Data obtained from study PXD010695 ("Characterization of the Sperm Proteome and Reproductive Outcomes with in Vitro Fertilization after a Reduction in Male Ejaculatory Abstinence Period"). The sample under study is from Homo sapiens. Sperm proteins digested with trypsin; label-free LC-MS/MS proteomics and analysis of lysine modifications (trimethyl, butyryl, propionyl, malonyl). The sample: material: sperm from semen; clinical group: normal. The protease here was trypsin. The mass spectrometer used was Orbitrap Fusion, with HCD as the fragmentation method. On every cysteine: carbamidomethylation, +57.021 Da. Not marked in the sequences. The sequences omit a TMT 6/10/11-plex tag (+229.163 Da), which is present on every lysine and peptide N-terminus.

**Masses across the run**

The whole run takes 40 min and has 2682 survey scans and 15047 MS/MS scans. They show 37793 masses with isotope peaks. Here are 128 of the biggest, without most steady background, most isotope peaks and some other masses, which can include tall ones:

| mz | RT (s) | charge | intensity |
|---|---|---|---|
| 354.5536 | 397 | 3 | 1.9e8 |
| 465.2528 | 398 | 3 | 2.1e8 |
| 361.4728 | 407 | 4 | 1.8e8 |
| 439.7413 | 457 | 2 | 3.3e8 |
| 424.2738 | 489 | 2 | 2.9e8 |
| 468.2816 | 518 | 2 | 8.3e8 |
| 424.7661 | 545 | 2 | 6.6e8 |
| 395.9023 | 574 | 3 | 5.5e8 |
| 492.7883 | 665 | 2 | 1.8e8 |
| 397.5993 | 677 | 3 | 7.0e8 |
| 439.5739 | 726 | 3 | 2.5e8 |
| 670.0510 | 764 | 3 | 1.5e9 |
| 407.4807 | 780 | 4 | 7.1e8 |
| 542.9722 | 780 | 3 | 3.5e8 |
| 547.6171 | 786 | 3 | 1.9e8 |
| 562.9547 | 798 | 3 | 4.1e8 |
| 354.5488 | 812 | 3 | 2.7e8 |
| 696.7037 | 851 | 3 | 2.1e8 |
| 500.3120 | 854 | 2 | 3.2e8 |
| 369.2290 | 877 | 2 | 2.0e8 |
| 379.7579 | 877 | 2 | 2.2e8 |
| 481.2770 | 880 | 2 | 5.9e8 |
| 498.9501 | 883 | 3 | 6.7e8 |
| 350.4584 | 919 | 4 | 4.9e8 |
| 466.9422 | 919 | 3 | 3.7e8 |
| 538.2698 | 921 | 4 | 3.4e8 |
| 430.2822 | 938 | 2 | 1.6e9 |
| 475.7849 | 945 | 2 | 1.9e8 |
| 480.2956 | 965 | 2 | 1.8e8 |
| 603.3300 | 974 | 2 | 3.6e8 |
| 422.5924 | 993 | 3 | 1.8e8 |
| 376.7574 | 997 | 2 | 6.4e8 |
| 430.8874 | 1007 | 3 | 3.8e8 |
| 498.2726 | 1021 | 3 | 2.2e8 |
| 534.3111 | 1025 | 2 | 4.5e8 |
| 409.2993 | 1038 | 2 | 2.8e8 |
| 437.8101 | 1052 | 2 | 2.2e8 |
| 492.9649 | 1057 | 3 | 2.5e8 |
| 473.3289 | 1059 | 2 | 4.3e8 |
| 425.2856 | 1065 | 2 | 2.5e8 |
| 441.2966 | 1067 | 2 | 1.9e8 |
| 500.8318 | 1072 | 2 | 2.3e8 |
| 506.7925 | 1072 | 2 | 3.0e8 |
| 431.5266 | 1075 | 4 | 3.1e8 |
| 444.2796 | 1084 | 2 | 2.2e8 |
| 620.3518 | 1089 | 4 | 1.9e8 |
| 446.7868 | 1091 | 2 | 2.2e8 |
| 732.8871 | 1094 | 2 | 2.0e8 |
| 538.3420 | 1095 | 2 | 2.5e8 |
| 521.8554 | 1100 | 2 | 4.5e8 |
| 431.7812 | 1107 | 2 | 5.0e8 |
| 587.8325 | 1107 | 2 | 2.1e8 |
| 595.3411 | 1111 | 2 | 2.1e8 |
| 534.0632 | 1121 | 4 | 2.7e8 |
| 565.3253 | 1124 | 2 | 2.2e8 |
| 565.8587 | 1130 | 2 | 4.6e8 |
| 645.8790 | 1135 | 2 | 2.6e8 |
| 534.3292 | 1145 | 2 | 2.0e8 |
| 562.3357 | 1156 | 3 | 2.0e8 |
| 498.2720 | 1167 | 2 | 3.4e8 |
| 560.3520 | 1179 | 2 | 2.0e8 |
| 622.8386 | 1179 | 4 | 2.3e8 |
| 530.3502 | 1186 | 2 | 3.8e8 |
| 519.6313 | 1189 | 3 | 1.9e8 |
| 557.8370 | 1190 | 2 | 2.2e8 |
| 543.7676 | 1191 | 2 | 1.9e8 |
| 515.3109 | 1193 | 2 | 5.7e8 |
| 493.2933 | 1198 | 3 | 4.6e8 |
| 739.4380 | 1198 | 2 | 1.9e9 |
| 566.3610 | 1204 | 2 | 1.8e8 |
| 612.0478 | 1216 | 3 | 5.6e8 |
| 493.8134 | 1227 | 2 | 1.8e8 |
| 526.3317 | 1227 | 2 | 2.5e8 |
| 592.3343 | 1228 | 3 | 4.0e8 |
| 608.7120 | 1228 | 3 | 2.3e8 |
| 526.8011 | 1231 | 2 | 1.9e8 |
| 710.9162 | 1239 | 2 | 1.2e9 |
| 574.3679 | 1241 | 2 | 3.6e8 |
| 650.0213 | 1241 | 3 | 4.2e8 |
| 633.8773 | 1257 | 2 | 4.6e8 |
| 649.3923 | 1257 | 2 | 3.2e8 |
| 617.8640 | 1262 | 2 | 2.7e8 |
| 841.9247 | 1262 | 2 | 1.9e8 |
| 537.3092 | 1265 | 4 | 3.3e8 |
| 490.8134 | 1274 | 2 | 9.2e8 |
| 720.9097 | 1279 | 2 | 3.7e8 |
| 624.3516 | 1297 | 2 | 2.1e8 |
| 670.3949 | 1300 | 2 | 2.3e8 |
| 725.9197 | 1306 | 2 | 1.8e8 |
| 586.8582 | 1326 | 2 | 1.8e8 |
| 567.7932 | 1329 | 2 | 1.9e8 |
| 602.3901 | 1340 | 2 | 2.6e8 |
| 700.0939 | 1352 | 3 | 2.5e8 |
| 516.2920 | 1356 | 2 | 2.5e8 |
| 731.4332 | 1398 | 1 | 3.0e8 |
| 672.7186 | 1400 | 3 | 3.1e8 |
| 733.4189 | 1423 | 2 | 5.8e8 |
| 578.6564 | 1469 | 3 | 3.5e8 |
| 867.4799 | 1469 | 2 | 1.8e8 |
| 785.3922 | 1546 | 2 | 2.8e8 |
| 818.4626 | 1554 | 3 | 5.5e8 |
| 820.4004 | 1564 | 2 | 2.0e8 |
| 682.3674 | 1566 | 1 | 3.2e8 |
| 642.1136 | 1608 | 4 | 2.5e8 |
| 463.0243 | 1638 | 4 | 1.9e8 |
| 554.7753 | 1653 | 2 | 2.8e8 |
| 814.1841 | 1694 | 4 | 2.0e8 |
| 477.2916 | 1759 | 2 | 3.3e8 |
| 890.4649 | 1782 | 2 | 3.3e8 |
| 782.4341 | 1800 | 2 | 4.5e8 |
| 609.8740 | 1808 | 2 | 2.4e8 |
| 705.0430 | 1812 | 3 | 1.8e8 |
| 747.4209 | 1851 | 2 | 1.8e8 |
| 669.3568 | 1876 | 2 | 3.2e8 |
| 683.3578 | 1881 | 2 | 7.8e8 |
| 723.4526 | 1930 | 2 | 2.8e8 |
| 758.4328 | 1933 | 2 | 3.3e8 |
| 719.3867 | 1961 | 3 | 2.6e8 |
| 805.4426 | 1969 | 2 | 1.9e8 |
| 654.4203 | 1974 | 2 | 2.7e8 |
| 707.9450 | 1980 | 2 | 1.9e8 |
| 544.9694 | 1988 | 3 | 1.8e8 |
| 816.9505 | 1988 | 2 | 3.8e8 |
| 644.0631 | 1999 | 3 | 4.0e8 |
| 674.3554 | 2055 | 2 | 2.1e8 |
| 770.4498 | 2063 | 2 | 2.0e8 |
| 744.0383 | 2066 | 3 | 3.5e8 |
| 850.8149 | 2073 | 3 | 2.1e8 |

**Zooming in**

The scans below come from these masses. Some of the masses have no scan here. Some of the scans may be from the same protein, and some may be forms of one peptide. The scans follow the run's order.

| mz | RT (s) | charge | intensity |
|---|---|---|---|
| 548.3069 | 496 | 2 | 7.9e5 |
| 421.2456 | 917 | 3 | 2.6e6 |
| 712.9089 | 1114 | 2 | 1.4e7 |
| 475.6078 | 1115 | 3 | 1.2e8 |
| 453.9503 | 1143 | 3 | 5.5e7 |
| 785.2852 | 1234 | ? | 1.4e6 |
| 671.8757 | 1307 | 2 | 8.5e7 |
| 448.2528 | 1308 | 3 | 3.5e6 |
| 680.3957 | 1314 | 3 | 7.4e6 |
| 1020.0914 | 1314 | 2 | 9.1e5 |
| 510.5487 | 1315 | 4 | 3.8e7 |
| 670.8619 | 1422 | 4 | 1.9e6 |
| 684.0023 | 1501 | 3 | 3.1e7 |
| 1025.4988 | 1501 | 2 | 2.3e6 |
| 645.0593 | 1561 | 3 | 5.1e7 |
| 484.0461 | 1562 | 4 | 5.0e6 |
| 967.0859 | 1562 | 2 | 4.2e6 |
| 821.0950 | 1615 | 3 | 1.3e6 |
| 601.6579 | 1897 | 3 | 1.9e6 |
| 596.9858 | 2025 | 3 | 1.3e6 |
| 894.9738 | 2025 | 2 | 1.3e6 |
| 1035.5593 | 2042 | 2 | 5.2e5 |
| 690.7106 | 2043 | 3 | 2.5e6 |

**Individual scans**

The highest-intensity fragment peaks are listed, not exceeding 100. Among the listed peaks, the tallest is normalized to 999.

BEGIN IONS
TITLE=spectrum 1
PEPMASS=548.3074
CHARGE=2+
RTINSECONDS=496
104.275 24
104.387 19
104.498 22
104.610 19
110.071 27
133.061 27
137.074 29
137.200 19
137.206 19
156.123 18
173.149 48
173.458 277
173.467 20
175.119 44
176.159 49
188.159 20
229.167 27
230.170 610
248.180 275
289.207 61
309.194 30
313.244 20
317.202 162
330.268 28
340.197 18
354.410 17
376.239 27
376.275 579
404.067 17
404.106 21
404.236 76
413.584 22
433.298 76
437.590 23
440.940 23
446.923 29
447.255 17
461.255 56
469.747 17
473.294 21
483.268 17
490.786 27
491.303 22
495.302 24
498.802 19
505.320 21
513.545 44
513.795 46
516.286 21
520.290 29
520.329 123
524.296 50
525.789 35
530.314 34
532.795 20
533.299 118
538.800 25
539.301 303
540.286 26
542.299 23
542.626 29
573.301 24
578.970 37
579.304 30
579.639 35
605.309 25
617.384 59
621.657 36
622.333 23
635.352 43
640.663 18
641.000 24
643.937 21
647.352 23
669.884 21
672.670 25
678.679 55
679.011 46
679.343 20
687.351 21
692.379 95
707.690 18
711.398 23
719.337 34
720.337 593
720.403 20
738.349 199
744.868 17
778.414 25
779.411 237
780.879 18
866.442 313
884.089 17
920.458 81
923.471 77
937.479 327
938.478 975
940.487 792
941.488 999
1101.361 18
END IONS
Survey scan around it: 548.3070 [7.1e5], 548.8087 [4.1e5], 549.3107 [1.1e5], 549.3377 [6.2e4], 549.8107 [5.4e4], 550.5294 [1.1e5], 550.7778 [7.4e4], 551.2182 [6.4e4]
Possible sequences: {"SSGSGDK": "probable"}
Marked peaks:
* 376.275 = y1 +K
* 491.303 = y2 +D
* 635.352 = y4 +SG
* 692.379 = y5 +G
* 779.411 = y6 +S
* 317.202 = b1 +S
* 404.236 = b2 +S
* 461.255 = b3 +G
* 605.309 = b5 +SG
* 720.337 = b6 +D
* 473.294 = y2-H2O
* 530.314 = y3-H2O
* 289.207 = a1
* 376.239 = a2
* 539.301 = parent-H2O(2+)
* 230.170 = cleaved tag

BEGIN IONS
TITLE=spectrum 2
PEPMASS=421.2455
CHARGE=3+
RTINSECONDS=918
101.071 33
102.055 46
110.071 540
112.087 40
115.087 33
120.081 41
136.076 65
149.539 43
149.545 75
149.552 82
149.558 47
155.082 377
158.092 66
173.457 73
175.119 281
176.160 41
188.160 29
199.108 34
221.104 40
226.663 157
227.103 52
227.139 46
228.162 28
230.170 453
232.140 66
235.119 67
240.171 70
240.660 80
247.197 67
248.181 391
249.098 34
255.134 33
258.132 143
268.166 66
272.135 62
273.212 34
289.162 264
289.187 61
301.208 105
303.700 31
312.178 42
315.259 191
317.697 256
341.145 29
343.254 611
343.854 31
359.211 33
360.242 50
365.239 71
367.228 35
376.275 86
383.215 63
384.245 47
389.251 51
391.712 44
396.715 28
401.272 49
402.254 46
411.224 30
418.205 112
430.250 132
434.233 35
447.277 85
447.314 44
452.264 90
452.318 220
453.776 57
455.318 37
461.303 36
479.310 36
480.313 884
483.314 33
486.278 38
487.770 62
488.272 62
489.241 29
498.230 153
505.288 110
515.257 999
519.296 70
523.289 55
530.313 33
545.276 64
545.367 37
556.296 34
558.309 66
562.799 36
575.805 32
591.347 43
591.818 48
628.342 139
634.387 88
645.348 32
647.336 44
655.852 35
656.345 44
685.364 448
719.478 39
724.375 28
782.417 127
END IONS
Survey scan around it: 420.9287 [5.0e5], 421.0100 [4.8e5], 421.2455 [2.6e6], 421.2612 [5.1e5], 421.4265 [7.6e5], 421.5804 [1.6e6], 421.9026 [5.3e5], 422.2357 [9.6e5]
Possible sequences: {"LHPGLPENR": "secure"}
Marked peaks:
* 175.119 = y1 +R
* 289.162 = y2 +N
* 418.205 = y3 +E
* 515.257 = y4 +P
* 258.132 = y4(2+)
* 628.342 = y5 +L
* 685.364 = y6 +G
* 782.417 = y7 +P
* 391.712 = y7(2+)
* 343.254 = b1 +L
* 480.313 = b2 +H
* 240.660 = b2(2+)
* 289.187 = b3(2+) +P
* 634.387 = b4 +G
* 317.697 = b4(2+)
* 158.092 = y1-NH3
* 272.135 = y2-NH3
* 498.230 = y4-NH3
* 315.259 = a1
* 452.318 = a2
* 155.082 = PG internal
* 199.108 = PE-CO internal
* 227.103 = PE internal
* 235.119 = HP internal
* 268.166 = PGL internal
* 341.145 = PEN internal
* 102.055 = immonium E
* 110.071 = immonium H
* 112.087 = immonium R-NH3
* 230.170 = cleaved tag

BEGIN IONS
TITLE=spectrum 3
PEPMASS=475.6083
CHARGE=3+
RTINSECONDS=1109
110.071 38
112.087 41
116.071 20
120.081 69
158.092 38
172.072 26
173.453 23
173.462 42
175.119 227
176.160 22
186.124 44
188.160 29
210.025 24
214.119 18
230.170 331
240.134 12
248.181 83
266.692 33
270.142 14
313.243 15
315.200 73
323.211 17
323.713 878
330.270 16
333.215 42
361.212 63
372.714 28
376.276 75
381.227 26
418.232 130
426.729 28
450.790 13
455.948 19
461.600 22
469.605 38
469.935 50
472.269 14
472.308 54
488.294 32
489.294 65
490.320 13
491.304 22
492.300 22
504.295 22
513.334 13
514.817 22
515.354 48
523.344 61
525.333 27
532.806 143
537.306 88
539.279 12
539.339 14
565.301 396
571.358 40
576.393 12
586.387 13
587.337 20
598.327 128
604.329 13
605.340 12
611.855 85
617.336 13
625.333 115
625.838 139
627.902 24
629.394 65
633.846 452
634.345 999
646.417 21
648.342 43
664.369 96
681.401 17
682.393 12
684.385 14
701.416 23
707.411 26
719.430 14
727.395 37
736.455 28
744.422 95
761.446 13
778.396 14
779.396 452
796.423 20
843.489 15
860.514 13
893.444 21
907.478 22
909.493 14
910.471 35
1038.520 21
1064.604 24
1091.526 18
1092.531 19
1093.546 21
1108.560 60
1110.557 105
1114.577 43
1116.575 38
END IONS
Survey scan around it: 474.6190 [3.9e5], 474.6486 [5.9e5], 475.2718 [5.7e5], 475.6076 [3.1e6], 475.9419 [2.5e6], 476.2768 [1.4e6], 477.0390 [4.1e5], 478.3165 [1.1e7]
Possible sequences: {"MGFVDNKR": "secure"}
Marked peaks:
* 175.119 = y1 +R
* 266.692 = y2(2+) +K
* 646.417 = y3 +N
* 323.713 = y3(2+)
* 761.446 = y4 +D
* 381.227 = y4(2+)
* 860.514 = y5 +V
* 504.295 = y6(2+) +F
* 1064.604 = y7 +G
* 532.806 = y7(2+)
* 361.212 = b1 +M
* 418.232 = b2 +G
* 565.301 = b3 +F
* 664.369 = b4 +V
* 779.396 = b5 +D
* 893.444 = b6 +N
* 158.092 = y1-NH3
* 515.354 = y2-NH3
* 629.394 = y3-NH3
* 315.200 = y3-NH3(2+)
* 744.422 = y4-NH3
* 372.714 = y4-NH3(2+)
* 843.489 = y5-NH3
* 617.336 = b7-NH3(2+)
* 333.215 = a1
* 537.306 = a3
* 469.605 = parent-H2O(3+)
* 469.935 = parent-NH3(3+)
* 472.308 = NK internal
* 587.337 = DNK internal
* 112.087 = immonium R-NH3
* 120.081 = immonium F
* 230.170 = cleaved tag

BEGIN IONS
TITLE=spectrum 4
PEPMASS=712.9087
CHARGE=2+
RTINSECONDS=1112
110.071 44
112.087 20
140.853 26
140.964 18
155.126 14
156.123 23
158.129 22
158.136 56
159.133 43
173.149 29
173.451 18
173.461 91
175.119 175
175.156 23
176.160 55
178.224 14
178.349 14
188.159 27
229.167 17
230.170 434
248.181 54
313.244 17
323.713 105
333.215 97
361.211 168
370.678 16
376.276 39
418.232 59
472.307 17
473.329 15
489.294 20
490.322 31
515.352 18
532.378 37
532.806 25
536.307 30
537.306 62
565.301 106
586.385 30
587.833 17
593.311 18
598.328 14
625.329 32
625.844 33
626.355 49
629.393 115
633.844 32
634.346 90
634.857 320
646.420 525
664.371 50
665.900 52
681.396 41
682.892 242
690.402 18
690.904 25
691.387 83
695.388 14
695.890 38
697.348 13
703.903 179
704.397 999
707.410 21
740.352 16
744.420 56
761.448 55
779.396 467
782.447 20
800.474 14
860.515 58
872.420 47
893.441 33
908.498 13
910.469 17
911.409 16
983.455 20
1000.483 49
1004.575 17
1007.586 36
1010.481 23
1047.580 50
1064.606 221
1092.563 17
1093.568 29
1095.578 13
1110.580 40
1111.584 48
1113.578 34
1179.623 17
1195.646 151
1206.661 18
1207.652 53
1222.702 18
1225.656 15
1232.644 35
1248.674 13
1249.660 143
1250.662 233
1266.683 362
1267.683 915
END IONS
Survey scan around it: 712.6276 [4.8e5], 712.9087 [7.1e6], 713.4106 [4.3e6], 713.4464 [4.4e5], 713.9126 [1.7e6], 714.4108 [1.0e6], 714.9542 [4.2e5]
Same neutral mass as scan 3, at another charge and at about the same time. Shared peaks include scan 3's b5, b6, y1, y3, y4, y5, y7 and y7(2+).
Possible sequences: {"MGFVDNKR": "secure"}
Marked peaks:
* 175.119 = y1 +R
* 532.378 = y2 +K
* 646.420 = y3 +N
* 761.448 = y4 +D
* 860.515 = y5 +V
* 1007.586 = y6 +F
* 1064.606 = y7 +G
* 532.806 = y7(2+)
* 361.211 = b1 +M
* 418.232 = b2 +G
* 565.301 = b3 +F
* 664.371 = b4 +V
* 779.396 = b5 +D
* 893.441 = b6 +N
* 515.352 = y2-NH3
* 629.393 = y3-NH3
* 744.420 = y4-NH3
* 1047.580 = y7-NH3
* 333.215 = a1
* 537.306 = a3
* 703.903 = parent-H2O(2+)
* 704.397 = parent-NH3(2+)
* 472.307 = NK internal
* 112.087 = immonium R-NH3
* 230.170 = cleaved tag

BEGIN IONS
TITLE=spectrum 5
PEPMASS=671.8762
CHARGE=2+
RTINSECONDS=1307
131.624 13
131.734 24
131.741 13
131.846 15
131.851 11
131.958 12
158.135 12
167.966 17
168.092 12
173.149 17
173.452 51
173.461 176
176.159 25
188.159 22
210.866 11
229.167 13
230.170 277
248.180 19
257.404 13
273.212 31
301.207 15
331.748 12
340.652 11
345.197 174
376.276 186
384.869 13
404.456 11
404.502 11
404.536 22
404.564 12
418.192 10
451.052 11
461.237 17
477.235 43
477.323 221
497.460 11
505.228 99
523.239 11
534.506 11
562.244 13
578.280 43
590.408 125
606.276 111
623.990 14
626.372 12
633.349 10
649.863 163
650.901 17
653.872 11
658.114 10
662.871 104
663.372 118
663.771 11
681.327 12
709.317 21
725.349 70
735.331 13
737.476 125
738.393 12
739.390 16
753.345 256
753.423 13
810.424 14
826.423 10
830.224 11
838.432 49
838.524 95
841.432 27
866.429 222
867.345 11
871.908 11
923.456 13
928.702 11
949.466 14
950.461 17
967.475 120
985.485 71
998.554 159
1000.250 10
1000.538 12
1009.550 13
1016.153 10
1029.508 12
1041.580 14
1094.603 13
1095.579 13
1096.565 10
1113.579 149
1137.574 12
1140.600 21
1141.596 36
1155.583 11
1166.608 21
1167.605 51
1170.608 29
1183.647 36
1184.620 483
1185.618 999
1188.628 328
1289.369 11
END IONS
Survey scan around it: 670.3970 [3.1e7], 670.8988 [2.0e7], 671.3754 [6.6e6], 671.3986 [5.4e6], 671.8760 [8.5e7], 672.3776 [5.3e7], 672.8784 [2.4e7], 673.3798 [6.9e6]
Possible sequences: {"DCTFITK": "secure"}
Marked peaks:
* 376.276 = y1 +K
* 477.323 = y2 +T
* 590.408 = y3 +I
* 737.476 = y4 +F
* 838.524 = y5 +T
* 998.554 = y6 +C
* 345.197 = b1 +D
* 505.228 = b2 +C
* 606.276 = b3 +T
* 753.345 = b4 +F
* 866.429 = b5 +I
* 967.475 = b6 +T
* 735.331 = b4-H2O
* 949.466 = b6-H2O
* 477.235 = a2
* 578.280 = a3
* 725.349 = a4
* 838.432 = a5
* 662.871 = parent-H2O(2+)
* 230.170 = cleaved tag
* 663.372 = parent-H2O(2+) 13C

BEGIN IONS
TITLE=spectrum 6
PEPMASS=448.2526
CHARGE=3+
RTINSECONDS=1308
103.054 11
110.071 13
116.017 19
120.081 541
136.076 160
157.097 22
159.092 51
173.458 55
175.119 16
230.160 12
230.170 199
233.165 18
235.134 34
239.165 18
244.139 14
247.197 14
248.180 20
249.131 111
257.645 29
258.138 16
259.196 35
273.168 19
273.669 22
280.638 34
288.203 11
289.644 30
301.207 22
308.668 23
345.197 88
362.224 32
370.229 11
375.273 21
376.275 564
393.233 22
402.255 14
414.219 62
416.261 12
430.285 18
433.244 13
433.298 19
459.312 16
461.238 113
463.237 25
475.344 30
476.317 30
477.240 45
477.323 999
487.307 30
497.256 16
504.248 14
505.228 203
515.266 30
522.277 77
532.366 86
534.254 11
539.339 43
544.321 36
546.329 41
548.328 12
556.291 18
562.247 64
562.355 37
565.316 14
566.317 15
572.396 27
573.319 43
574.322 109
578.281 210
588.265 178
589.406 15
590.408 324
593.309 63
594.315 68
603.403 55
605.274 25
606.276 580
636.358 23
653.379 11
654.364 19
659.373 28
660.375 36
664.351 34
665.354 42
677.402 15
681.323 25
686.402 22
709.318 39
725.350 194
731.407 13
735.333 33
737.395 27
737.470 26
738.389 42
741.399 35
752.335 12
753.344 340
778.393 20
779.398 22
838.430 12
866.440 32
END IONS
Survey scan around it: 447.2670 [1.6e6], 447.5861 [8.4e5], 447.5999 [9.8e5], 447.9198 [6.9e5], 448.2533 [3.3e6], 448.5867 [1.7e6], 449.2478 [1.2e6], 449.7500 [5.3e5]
The same neutral mass as scan 5, in a different charge state and at about the same time. Shared peaks include that scan's b1, b2, b3, b4, y1, y2, y3 and y4.
Possible sequences: {"DCTFITK": "secure"}
Marked peaks:
* 376.275 = y1 +K
* 477.323 = y2 +T
* 239.165 = y2(2+)
* 590.408 = y3 +I
* 737.470 = y4 +F
* 345.197 = b1 +D
* 505.228 = b2 +C
* 606.276 = b3 +T
* 753.344 = b4 +F
* 459.312 = y2-H2O
* 230.160 = y2-H2O(2+)
* 572.396 = y3-H2O
* 588.265 = b3-H2O
* 735.333 = b4-H2O
* 578.281 = a3
* 725.350 = a4
* 120.081 = immonium F
* 230.170 = cleaved tag

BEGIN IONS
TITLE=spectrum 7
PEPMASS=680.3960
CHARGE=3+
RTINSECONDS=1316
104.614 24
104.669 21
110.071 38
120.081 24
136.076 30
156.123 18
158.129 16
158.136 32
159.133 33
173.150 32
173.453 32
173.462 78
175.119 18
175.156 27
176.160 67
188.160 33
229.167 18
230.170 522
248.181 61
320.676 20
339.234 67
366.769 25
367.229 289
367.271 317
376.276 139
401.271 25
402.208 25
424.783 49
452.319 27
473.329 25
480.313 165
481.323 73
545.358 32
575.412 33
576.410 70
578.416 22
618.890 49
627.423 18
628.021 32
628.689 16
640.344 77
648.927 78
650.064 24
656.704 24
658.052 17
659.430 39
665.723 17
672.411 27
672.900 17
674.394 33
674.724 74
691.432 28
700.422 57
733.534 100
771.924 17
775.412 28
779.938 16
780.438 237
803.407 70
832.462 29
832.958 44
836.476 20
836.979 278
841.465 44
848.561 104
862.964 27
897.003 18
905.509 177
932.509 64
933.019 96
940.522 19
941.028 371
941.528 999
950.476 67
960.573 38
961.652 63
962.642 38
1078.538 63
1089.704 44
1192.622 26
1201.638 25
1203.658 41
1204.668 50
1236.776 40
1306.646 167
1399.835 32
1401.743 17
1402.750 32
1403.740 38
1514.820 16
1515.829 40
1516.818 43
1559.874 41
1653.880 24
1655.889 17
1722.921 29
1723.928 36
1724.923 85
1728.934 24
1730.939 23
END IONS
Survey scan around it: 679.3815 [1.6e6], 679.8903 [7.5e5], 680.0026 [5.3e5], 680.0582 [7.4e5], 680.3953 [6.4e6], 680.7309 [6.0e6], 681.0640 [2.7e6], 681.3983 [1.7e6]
Possible sequences: {"HICYFQIDKK": "secure"}
Marked peaks:
* 376.276 = y1 +K
* 733.534 = y2 +K
* 367.271 = y2(2+)
* 848.561 = y3 +D
* 424.783 = y3(2+)
* 961.652 = y4 +I
* 481.323 = y4(2+)
* 1089.704 = y5 +Q
* 545.358 = y5(2+)
* 1236.776 = y6 +F
* 618.890 = y6(2+)
* 1399.835 = y7 +Y
* 700.422 = y7(2+)
* 1559.874 = y8 +C
* 780.438 = y8(2+)
* 836.979 = y9(2+) +I
* 367.229 = b1 +H
* 480.313 = b2 +I
* 640.344 = b3 +C
* 320.676 = b3(2+)
* 803.407 = b4 +Y
* 402.208 = b4(2+)
* 950.476 = b5 +F
* 1078.538 = b6 +Q
* 1306.646 = b8 +ID
* 832.462 = b9(2+) +K
* 771.924 = y8-NH3(2+)
* 339.234 = a1
* 452.319 = a2
* 775.412 = a4
* 674.394 = parent-H2O(3+)
* 674.724 = parent-NH3(3+)
* 110.071 = immonium H
* 120.081 = immonium F
* 136.076 = immonium Y
* 230.170 = cleaved tag
* 832.958 = b9(2+) 13C

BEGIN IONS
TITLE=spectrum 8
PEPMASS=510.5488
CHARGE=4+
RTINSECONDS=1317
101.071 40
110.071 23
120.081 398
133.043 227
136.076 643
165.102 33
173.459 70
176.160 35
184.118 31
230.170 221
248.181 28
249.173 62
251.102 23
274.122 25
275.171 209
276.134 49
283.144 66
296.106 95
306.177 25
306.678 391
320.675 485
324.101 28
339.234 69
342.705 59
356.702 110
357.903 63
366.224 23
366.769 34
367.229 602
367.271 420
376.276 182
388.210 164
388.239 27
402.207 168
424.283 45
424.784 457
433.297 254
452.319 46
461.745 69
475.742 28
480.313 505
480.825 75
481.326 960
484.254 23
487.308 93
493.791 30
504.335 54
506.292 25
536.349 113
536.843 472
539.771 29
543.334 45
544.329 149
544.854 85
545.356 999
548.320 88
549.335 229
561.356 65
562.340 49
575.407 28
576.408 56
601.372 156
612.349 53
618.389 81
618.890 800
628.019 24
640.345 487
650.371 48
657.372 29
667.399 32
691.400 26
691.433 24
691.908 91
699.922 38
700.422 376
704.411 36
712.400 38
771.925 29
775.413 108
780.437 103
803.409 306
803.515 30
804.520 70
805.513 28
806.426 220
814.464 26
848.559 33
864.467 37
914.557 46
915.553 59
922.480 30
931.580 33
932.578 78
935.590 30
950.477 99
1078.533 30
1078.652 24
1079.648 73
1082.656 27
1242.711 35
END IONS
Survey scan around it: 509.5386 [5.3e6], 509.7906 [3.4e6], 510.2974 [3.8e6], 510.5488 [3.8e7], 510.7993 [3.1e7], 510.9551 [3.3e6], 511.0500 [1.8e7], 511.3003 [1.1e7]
Same neutral mass as scan 7, in a different charge state and at about the same time. The peaks in common include scan 7's y2(2+), y3, y3(2+), y4(2+), y5(2+), y6(2+), y7(2+) and y8(2+).
Possible sequences: {"HICYFQIDKK": "secure"}
Marked peaks:
* 376.276 = y1 +K
* 367.271 = y2(2+) +K
* 848.559 = y3 +D
* 424.784 = y3(2+)
* 481.326 = y4(2+) +I
* 545.356 = y5(2+) +Q
* 618.890 = y6(2+) +F
* 700.422 = y7(2+) +Y
* 780.437 = y8(2+) +C
* 367.229 = b1 +H
* 184.118 = b1(2+)
* 480.313 = b2 +I
* 640.345 = b3 +C
* 320.675 = b3(2+)
* 803.409 = b4 +Y
* 402.207 = b4(2+)
* 950.477 = b5 +F
* 475.742 = b5(2+)
* 1078.533 = b6 +Q
* 539.771 = b6(2+)
* 536.349 = y5-H2O(2+)
* 536.843 = y5-NH3(2+)
* 691.908 = y7-NH3(2+)
* 771.925 = y8-NH3(2+)
* 339.234 = a1
* 452.319 = a2
* 612.349 = a3
* 775.413 = a4
* 922.480 = a5
* 506.292 = parent-NH3(4+)
* 274.122 = IC internal
* 276.134 = FQ internal
* 296.106 = CY-CO internal
* 324.101 = CY internal
* 101.071 = immonium Q
* 110.071 = immonium H
* 120.081 = immonium F
* 133.043 = immonium C(cam)
* 136.076 = immonium Y
* 230.170 = cleaved tag

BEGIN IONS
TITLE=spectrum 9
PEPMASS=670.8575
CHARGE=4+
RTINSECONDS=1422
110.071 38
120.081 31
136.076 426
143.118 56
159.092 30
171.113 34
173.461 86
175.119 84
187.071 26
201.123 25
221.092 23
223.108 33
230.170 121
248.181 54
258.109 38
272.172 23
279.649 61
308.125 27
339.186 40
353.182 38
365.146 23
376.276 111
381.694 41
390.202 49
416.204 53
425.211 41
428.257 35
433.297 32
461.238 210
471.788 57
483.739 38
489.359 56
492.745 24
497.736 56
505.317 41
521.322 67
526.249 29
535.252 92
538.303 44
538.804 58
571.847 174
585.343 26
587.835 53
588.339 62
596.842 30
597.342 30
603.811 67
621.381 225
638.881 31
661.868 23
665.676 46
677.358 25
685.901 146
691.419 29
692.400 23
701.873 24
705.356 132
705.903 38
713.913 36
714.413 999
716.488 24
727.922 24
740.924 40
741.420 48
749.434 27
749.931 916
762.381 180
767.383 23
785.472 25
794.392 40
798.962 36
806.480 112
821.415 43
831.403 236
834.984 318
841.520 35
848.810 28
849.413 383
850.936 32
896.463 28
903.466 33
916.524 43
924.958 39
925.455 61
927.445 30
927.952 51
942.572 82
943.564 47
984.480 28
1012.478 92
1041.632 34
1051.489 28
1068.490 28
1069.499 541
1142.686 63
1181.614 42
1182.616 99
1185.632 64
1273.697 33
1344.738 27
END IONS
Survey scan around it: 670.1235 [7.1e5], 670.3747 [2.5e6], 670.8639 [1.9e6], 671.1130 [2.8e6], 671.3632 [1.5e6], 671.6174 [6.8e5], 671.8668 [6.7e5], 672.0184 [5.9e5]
Possible sequences: {"CAPFGSYGIAGEVTVTTAHKR": "probable"}
Marked peaks:
* 175.119 = y1 +R
* 841.520 = y5
* 942.572 = y6 +T
* 471.788 = y6(2+)
* 1041.632 = y7 +V
* 521.322 = y7(2+)
* 1142.686 = y8 +T
* 571.847 = y8(2+)
* 621.381 = y9(2+) +V
* 685.901 = y10(2+) +E
* 714.413 = y11(2+) +G
* 749.931 = y12(2+) +A
* 806.480 = y13(2+) +I
* 834.984 = y14(2+) +G
* 916.524 = y15(2+) +Y
* 390.202 = b1 +C
* 461.238 = b2 +A
* 705.356 = b4 +PF
* 762.381 = b5 +G
* 849.413 = b6 +S
* 1012.478 = b7 +Y
* 1069.499 = b8 +G
* 705.903 = y11-NH3(2+)
* 740.924 = y12-H2O(2+)
* 741.420 = y12-NH3(2+)
* 831.403 = b6-H2O
* 1051.489 = b8-H2O
* 821.415 = a6
* 984.480 = a7
* 143.118 = GI-CO internal
* 171.113 = GI internal
* 187.071 = GE internal
* 201.123 = VT internal
* 221.092 = YG internal
* 258.109 = AGE internal
* 308.125 = GSY internal
* 365.146 = GSYG internal
* 110.071 = immonium H
* 120.081 = immonium F
* 136.076 = immonium Y
* 230.170 = cleaved tag

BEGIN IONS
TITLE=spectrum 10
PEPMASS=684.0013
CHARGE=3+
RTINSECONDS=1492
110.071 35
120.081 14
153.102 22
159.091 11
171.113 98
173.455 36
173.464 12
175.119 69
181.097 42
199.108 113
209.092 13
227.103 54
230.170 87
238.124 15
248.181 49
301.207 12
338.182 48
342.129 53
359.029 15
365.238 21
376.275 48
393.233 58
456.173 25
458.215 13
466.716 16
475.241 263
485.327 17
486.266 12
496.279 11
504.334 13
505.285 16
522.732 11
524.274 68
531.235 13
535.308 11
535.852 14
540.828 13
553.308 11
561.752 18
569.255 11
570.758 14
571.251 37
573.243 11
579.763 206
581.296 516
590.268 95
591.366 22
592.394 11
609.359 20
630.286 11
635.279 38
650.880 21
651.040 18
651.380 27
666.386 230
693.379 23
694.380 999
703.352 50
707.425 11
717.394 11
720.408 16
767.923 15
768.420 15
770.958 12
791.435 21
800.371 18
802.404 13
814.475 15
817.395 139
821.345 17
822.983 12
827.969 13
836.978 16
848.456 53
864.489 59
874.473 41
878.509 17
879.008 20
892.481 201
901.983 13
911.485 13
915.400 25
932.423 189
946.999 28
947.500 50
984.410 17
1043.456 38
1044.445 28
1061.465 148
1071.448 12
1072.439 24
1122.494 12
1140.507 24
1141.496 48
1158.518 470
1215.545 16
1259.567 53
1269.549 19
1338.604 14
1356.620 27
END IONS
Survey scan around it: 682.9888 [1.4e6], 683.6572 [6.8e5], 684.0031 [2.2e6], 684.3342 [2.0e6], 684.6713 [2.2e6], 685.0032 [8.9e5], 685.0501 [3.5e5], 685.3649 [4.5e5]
Possible sequences: {"YMGLPTPEDNLDHYR": "secure"}
Marked peaks:
* 175.119 = y1 +R
* 338.182 = y2 +Y
* 475.241 = y3 +H
* 238.124 = y3(2+)
* 590.268 = y4 +D
* 703.352 = y5 +L
* 817.395 = y6 +N
* 932.423 = y7 +D
* 466.716 = y7(2+)
* 1061.465 = y8 +E
* 531.235 = y8(2+)
* 1158.518 = y9 +P
* 579.763 = y9(2+)
* 1259.567 = y10 +T
* 630.286 = y10(2+)
* 1356.620 = y11 +P
* 393.233 = b1 +Y
* 524.274 = b2 +M
* 581.296 = b3 +G
* 694.380 = b4 +L
* 791.435 = b5 +P
* 892.481 = b6 +T
* 458.215 = y3-NH3
* 573.243 = y4-NH3
* 800.371 = y6-NH3
* 915.400 = y7-NH3
* 1043.456 = y8-H2O
* 1044.445 = y8-NH3
* 1140.507 = y9-H2O
* 1141.496 = y9-NH3
* 570.758 = y9-H2O(2+)
* 571.251 = y9-NH3(2+)
* 1338.604 = y11-H2O
* 874.473 = b6-H2O
* 365.238 = a1
* 496.279 = a2
* 666.386 = a4
* 864.489 = a6
* 171.113 = GL internal
* 181.097 = PT-H2O internal
* 199.108 = PT internal
* 209.092 = PE-H2O internal
* 227.103 = PE internal
* 342.129 = PED internal
* 456.173 = PEDN internal
* 569.255 = PEDNL internal
* 110.071 = immonium H
* 230.170 = cleaved tag

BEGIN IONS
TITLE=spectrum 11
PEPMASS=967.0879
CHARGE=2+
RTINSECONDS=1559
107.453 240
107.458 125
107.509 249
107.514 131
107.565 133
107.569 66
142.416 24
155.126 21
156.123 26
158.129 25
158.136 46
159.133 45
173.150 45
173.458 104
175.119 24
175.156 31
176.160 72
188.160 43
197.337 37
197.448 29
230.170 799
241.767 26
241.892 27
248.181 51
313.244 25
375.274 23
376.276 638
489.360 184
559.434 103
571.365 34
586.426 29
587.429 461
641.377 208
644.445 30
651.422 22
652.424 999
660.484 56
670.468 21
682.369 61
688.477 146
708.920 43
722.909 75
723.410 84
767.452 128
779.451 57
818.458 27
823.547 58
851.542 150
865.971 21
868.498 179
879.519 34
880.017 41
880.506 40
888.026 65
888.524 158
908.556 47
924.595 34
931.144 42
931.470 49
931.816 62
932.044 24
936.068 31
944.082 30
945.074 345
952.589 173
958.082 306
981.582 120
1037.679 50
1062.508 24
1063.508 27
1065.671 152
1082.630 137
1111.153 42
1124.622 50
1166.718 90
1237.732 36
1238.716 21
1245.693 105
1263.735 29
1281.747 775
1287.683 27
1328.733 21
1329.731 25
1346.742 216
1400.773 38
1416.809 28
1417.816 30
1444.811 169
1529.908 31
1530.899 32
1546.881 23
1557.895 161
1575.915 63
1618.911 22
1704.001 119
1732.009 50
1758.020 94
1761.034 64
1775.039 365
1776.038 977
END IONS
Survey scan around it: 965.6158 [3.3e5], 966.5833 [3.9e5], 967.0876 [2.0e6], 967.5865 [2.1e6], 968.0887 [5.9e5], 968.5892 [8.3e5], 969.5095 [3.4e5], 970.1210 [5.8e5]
Possible sequences: {"KTYTLTDYLK": "secure"}
Marked peaks:
* 376.276 = y1 +K
* 489.360 = y2 +L
* 652.424 = y3 +Y
* 767.452 = y4 +D
* 868.498 = y5 +T
* 981.582 = y6 +L
* 1082.630 = y7 +T
* 1245.693 = y8 +Y
* 1346.742 = y9 +T
* 587.429 = b1 +K
* 688.477 = b2 +T
* 851.542 = b3 +Y
* 952.589 = b4 +T
* 1065.671 = b5 +L
* 1166.718 = b6 +T
* 1281.747 = b7 +D
* 641.377 = b7(2+)
* 1444.811 = b8 +Y
* 722.909 = b8(2+)
* 1557.895 = b9 +L
* 779.451 = b9(2+)
* 1328.733 = y9-H2O
* 670.468 = b2-H2O
* 1263.735 = b7-H2O
* 559.434 = a1
* 660.484 = a2
* 823.547 = a3
* 924.595 = a4
* 1037.679 = a5
* 1416.809 = a8
* 1529.908 = a9
* 958.082 = parent-H2O(2+)
* 230.170 = cleaved tag
* 723.410 = b8(2+) 13C
* 1329.731 = y9-H2O 13C
* 1417.816 = a8 13C
* 1530.899 = a9 13C

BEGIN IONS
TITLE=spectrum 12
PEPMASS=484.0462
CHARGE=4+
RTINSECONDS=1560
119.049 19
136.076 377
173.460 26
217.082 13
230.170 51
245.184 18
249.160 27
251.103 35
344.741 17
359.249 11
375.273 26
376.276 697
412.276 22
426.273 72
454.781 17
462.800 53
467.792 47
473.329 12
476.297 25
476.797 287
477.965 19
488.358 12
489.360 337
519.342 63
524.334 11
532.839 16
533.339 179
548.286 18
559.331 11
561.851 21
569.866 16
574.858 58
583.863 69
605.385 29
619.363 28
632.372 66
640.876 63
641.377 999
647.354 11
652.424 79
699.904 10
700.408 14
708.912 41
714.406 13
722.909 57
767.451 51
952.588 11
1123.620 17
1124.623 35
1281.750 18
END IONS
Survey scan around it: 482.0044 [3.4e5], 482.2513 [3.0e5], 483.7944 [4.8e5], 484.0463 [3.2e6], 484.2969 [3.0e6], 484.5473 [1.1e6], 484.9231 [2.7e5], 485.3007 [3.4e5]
The same neutral mass as scan 11, at another charge and at about the same time. The peaks in common include that scan's b4, b7, b7(2+), b8(2+), y1, y2, y3 and y4.
Possible sequences: {"KTYTLTDYLK": "secure"}
Marked peaks:
* 376.276 = y1 +K
* 489.360 = y2 +L
* 245.184 = y2(2+)
* 652.424 = y3 +Y
* 767.451 = y4 +D
* 344.741 = b2(2+) +KT
* 426.273 = b3(2+) +Y
* 952.588 = b4 +T
* 476.797 = b4(2+)
* 533.339 = b5(2+) +L
* 583.863 = b6(2+) +T
* 1281.750 = b7 +D
* 641.377 = b7(2+)
* 722.909 = b8(2+) +Y
* 359.249 = y1-NH3
* 467.792 = b4-H2O(2+)
* 524.334 = b5-H2O(2+)
* 574.858 = b6-H2O(2+)
* 632.372 = b7-H2O(2+)
* 217.082 = TD internal
* 136.076 = immonium Y
* 230.170 = cleaved tag

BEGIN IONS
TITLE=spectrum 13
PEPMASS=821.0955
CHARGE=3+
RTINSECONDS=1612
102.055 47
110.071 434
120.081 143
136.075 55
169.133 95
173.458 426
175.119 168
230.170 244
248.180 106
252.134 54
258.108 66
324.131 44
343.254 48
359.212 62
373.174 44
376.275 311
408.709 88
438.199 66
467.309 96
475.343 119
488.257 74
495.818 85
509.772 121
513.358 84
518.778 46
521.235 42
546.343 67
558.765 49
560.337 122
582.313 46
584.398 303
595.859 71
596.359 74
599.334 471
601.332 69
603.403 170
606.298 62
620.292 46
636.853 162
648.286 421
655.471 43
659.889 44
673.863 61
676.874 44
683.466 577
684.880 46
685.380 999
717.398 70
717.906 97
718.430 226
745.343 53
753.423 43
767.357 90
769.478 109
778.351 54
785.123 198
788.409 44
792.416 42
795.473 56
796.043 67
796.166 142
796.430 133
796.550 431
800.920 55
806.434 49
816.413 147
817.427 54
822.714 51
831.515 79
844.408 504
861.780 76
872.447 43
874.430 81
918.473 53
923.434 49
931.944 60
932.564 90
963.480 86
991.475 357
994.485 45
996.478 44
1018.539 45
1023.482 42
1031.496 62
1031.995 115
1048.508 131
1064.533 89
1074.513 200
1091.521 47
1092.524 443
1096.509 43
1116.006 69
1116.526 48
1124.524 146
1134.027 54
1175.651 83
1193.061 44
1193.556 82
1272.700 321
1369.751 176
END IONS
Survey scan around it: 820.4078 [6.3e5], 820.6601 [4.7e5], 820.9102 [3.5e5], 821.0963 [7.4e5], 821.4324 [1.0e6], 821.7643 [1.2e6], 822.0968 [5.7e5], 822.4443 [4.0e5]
Possible sequences: {"EECPVFTPPGGETLDQVK": "secure"}
Marked peaks:
* 376.275 = y1 +K
* 475.343 = y2 +V
* 603.403 = y3 +Q
* 718.430 = y4 +D
* 831.515 = y5 +L
* 932.564 = y6 +T
* 1175.651 = y9 +GGE
* 1272.700 = y10 +P
* 636.853 = y10(2+)
* 1369.751 = y11 +P
* 685.380 = y11(2+)
* 359.212 = b1 +E
* 488.257 = b2 +E
* 648.286 = b3 +C
* 745.343 = b4 +P
* 844.408 = b5 +V
* 991.475 = b6 +F
* 1092.524 = b7 +T
* 800.920 = y13-NH3(2+)
* 1074.513 = b7-H2O
* 620.292 = a3
* 816.413 = a5
* 963.480 = a6
* 1064.533 = a7
* 252.134 = PPG internal
* 438.199 = PPGGE internal
* 102.055 = immonium E
* 120.081 = immonium F
* 230.170 = cleaved tag

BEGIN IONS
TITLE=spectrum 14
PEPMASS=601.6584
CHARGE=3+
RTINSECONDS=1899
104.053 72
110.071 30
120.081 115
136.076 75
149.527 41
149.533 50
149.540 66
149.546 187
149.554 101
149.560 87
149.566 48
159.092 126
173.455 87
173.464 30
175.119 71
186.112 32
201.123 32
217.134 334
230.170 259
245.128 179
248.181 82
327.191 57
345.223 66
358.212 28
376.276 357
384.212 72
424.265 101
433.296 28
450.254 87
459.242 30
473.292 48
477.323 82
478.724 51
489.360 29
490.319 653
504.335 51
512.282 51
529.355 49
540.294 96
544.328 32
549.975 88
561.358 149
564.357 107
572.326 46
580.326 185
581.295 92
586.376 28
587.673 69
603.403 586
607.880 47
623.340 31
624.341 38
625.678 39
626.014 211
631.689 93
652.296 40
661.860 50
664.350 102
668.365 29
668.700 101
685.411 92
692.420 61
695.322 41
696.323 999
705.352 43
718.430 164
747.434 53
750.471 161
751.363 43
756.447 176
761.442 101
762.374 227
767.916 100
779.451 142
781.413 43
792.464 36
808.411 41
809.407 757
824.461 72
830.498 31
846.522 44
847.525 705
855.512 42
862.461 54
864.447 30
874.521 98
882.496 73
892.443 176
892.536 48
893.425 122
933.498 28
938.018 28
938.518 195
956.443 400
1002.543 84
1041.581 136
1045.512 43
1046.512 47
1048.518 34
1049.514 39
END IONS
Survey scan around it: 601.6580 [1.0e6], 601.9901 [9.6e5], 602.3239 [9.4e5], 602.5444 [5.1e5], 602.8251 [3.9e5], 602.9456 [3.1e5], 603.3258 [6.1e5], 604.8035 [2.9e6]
Possible sequences: {"GYMDLM(+15.99)PFINK": "secure"}
Marked peaks:
* 376.276 = y1 +K
* 490.319 = y2 +N
* 603.403 = y3 +I
* 750.471 = y4 +F
* 847.525 = y5 +P
* 424.265 = y5(2+)
* 450.254 = b2 +GY
* 581.295 = b3 +M
* 696.323 = b4 +D
* 809.407 = b5 +L
* 956.443 = b6 +M(+15.99)
* 473.292 = y2-NH3
* 586.376 = y3-NH3
* 830.498 = y5-NH3
* 892.443 = b6-CH4SO
* 781.413 = a5
* 580.326 = parent-CH4SO(3+)
* 217.134 = PF-CO internal
* 245.128 = PF internal
* 358.212 = PFI internal
* 104.053 = immonium M
* 120.081 = immonium F
* 136.076 = immonium Y
* 230.170 = cleaved tag

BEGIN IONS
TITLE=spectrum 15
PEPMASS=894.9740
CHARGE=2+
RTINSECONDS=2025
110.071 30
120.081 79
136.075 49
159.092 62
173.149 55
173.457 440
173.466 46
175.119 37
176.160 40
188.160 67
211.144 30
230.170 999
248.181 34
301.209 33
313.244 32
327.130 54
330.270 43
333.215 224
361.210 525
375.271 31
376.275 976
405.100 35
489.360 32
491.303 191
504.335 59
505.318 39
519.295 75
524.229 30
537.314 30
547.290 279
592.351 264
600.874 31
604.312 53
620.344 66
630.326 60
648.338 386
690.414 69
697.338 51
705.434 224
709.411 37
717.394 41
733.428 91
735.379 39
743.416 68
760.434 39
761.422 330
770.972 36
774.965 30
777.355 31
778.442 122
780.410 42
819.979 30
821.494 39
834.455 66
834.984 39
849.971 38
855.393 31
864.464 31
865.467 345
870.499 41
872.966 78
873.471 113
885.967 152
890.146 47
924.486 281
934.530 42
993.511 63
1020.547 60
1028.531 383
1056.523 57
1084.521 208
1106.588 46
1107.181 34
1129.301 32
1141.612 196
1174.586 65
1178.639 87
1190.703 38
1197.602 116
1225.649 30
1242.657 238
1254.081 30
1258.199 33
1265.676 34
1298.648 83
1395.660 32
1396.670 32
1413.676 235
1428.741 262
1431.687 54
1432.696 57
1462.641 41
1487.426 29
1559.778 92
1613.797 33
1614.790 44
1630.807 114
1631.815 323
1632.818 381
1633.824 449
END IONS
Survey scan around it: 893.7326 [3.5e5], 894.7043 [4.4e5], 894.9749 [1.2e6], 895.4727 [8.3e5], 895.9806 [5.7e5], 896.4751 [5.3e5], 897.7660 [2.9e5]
Possible sequences: {"MWTLYCLTDK": "secure"}
Marked peaks:
* 376.275 = y1 +K
* 491.303 = y2 +D
* 592.351 = y3 +T
* 705.434 = y4 +L
* 865.467 = y5 +C
* 1028.531 = y6 +Y
* 1141.612 = y7 +L
* 1242.657 = y8 +T
* 1428.741 = y9 +W
* 361.210 = b1 +M
* 547.290 = b2 +W
* 648.338 = b3 +T
* 761.422 = b4 +L
* 924.486 = b5 +Y
* 1084.521 = b6 +C
* 1197.602 = b7 +L
* 1298.648 = b8 +T
* 1413.676 = b9 +D
* 630.326 = b3-H2O
* 743.416 = b4-H2O
* 1395.660 = b9-H2O
* 333.215 = a1
* 519.295 = a2
* 620.344 = a3
* 733.428 = a4
* 1056.523 = a6
* 885.967 = parent-H2O(2+)
* 136.075 = immonium Y
* 159.092 = immonium W
* 230.170 = cleaved tag
* 1396.670 = b9-H2O 13C

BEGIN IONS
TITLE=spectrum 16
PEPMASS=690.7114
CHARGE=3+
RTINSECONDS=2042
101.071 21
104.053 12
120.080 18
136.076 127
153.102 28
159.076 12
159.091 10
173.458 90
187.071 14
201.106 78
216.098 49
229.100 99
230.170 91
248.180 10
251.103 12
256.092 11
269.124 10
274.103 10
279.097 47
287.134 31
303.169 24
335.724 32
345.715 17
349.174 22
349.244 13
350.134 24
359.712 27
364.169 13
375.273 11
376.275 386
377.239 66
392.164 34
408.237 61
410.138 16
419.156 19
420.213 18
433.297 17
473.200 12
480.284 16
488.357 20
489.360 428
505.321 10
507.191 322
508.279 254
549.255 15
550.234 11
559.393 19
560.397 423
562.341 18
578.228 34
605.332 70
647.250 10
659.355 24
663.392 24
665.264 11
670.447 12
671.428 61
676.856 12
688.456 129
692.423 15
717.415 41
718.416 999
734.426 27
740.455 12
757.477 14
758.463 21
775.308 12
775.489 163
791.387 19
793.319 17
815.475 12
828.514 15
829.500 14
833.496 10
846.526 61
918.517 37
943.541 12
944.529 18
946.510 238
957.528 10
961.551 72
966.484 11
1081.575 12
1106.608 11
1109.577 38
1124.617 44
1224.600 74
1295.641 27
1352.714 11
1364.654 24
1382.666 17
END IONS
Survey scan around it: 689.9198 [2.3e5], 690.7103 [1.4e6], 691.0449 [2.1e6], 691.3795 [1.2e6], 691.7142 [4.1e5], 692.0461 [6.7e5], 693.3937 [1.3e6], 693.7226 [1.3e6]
Possible sequences: {"FMPIPMYDASQALK": "secure"}
Marked peaks:
* 376.275 = y1 +K
* 489.360 = y2 +L
* 560.397 = y3 +A
* 688.456 = y4 +Q
* 775.489 = y5 +S
* 846.526 = y6 +A
* 961.551 = y7 +D
* 1124.617 = y8 +Y
* 1352.714 = y10 +PM
* 676.856 = y10(2+)
* 377.239 = b1 +F
* 508.279 = b2 +M
* 605.332 = b3 +P
* 718.416 = b4 +I
* 815.475 = b5 +P
* 946.510 = b6 +M
* 1109.577 = b7 +Y
* 1224.600 = b8 +D
* 1295.641 = b9 +A
* 1382.666 = b10 +S
* 670.447 = y4-H2O
* 671.428 = y4-NH3
* 757.477 = y5-H2O
* 758.463 = y5-NH3
* 828.514 = y6-H2O
* 829.500 = y6-NH3
* 943.541 = y7-H2O
* 944.529 = y7-NH3
* 1106.608 = y8-H2O
* 1364.654 = b10-H2O
* 349.244 = a1
* 480.284 = a2
* 918.517 = a6
* 1081.575 = a7
* 159.076 = AS internal
* 187.071 = DA internal
* 201.106 = MP-CO internal
* 216.098 = SQ internal
* 229.100 = MP internal
* 251.103 = YD-CO internal
* 256.092 = DAS-H2O internal
* 269.124 = ASQ-H2O internal
* 274.103 = DAS internal
* 279.097 = YD internal
* 287.134 = ASQ internal
* 350.134 = YDA internal
* 392.164 = PMY internal
* 410.138 = MYD internal
* 507.191 = PMYD internal
* 578.228 = PMYDA internal
* 665.264 = PMYDAS internal
* 101.071 = immonium Q
* 104.053 = immonium M
* 120.080 = immonium F
* 136.076 = immonium Y
* 230.170 = cleaved tag

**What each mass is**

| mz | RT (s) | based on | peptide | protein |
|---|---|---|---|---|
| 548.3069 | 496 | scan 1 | SSGSGDK | CABYR (or a close relative) |
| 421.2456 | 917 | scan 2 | LHPGLPENR | CARMIL1 |
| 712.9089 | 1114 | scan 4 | MGFVDNKR | DPP4 |
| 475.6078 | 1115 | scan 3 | MGFVDNKR | DPP4 |
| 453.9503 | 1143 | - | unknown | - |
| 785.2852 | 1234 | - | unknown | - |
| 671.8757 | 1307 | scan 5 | DCTFITK | DPP4 |
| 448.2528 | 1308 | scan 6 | DCTFITK | DPP4 |
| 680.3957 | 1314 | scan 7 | HICYFQIDKK | DPP4 |
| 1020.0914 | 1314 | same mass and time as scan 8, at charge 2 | HICYFQIDKK | DPP4 |
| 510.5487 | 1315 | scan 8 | HICYFQIDKK | DPP4 |
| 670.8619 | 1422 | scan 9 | CAPFGSYGIAGEVTVTTAHKR | CABYR (or a close relative) |
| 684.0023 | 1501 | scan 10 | YMGLPTPEDNLDHYR | DPP4 |
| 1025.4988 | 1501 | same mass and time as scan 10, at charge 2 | YMGLPTPEDNLDHYR | DPP4 |
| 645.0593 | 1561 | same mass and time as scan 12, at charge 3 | KTYTLTDYLK | DPP4 |
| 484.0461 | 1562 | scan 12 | KTYTLTDYLK | DPP4 |
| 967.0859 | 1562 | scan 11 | KTYTLTDYLK | DPP4 |
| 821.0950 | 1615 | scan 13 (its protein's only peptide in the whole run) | EECPVFTPPGGETLDQVK | TIGAR (rests on one peptide) |
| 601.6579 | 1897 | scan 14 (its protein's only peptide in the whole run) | GYMDLM(+15.99)PFINK | TXNL1 (rests on one peptide) |
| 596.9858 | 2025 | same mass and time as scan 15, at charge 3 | MWTLYCLTDK | CABYR |
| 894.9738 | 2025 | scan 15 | MWTLYCLTDK | CABYR |
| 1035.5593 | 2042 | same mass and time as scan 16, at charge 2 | FMPIPMYDASQALK | CARMIL1 |
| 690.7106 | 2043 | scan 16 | FMPIPMYDASQALK | CARMIL1 |

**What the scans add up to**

- Scans 1, 9 and 15: 3 peptides of Isoform 3 of Calcium-binding tyrosine phosphorylation-regulated protein (CABYR, O75952-3). These scans cover residues 196-205 and 345-372 of its 379 residues. 2 of the peptides could also come from a close relative.
- Scans 2 and 16: 2 peptides of F-actin-uncapping protein LRRC16A (CARMIL1, Q5VZK9). These scans cover residues 631-644 and 1215-1223 of its 1371 residues.
- Scans 3, 4, 5, 6, 7, 8, 10, 11 and 12: 5 peptides of Dipeptidyl peptidase 4 (DPP4, P27487). These scans cover residues 41-50, 383-399, 616-623 and 670-684 of its 766 residues.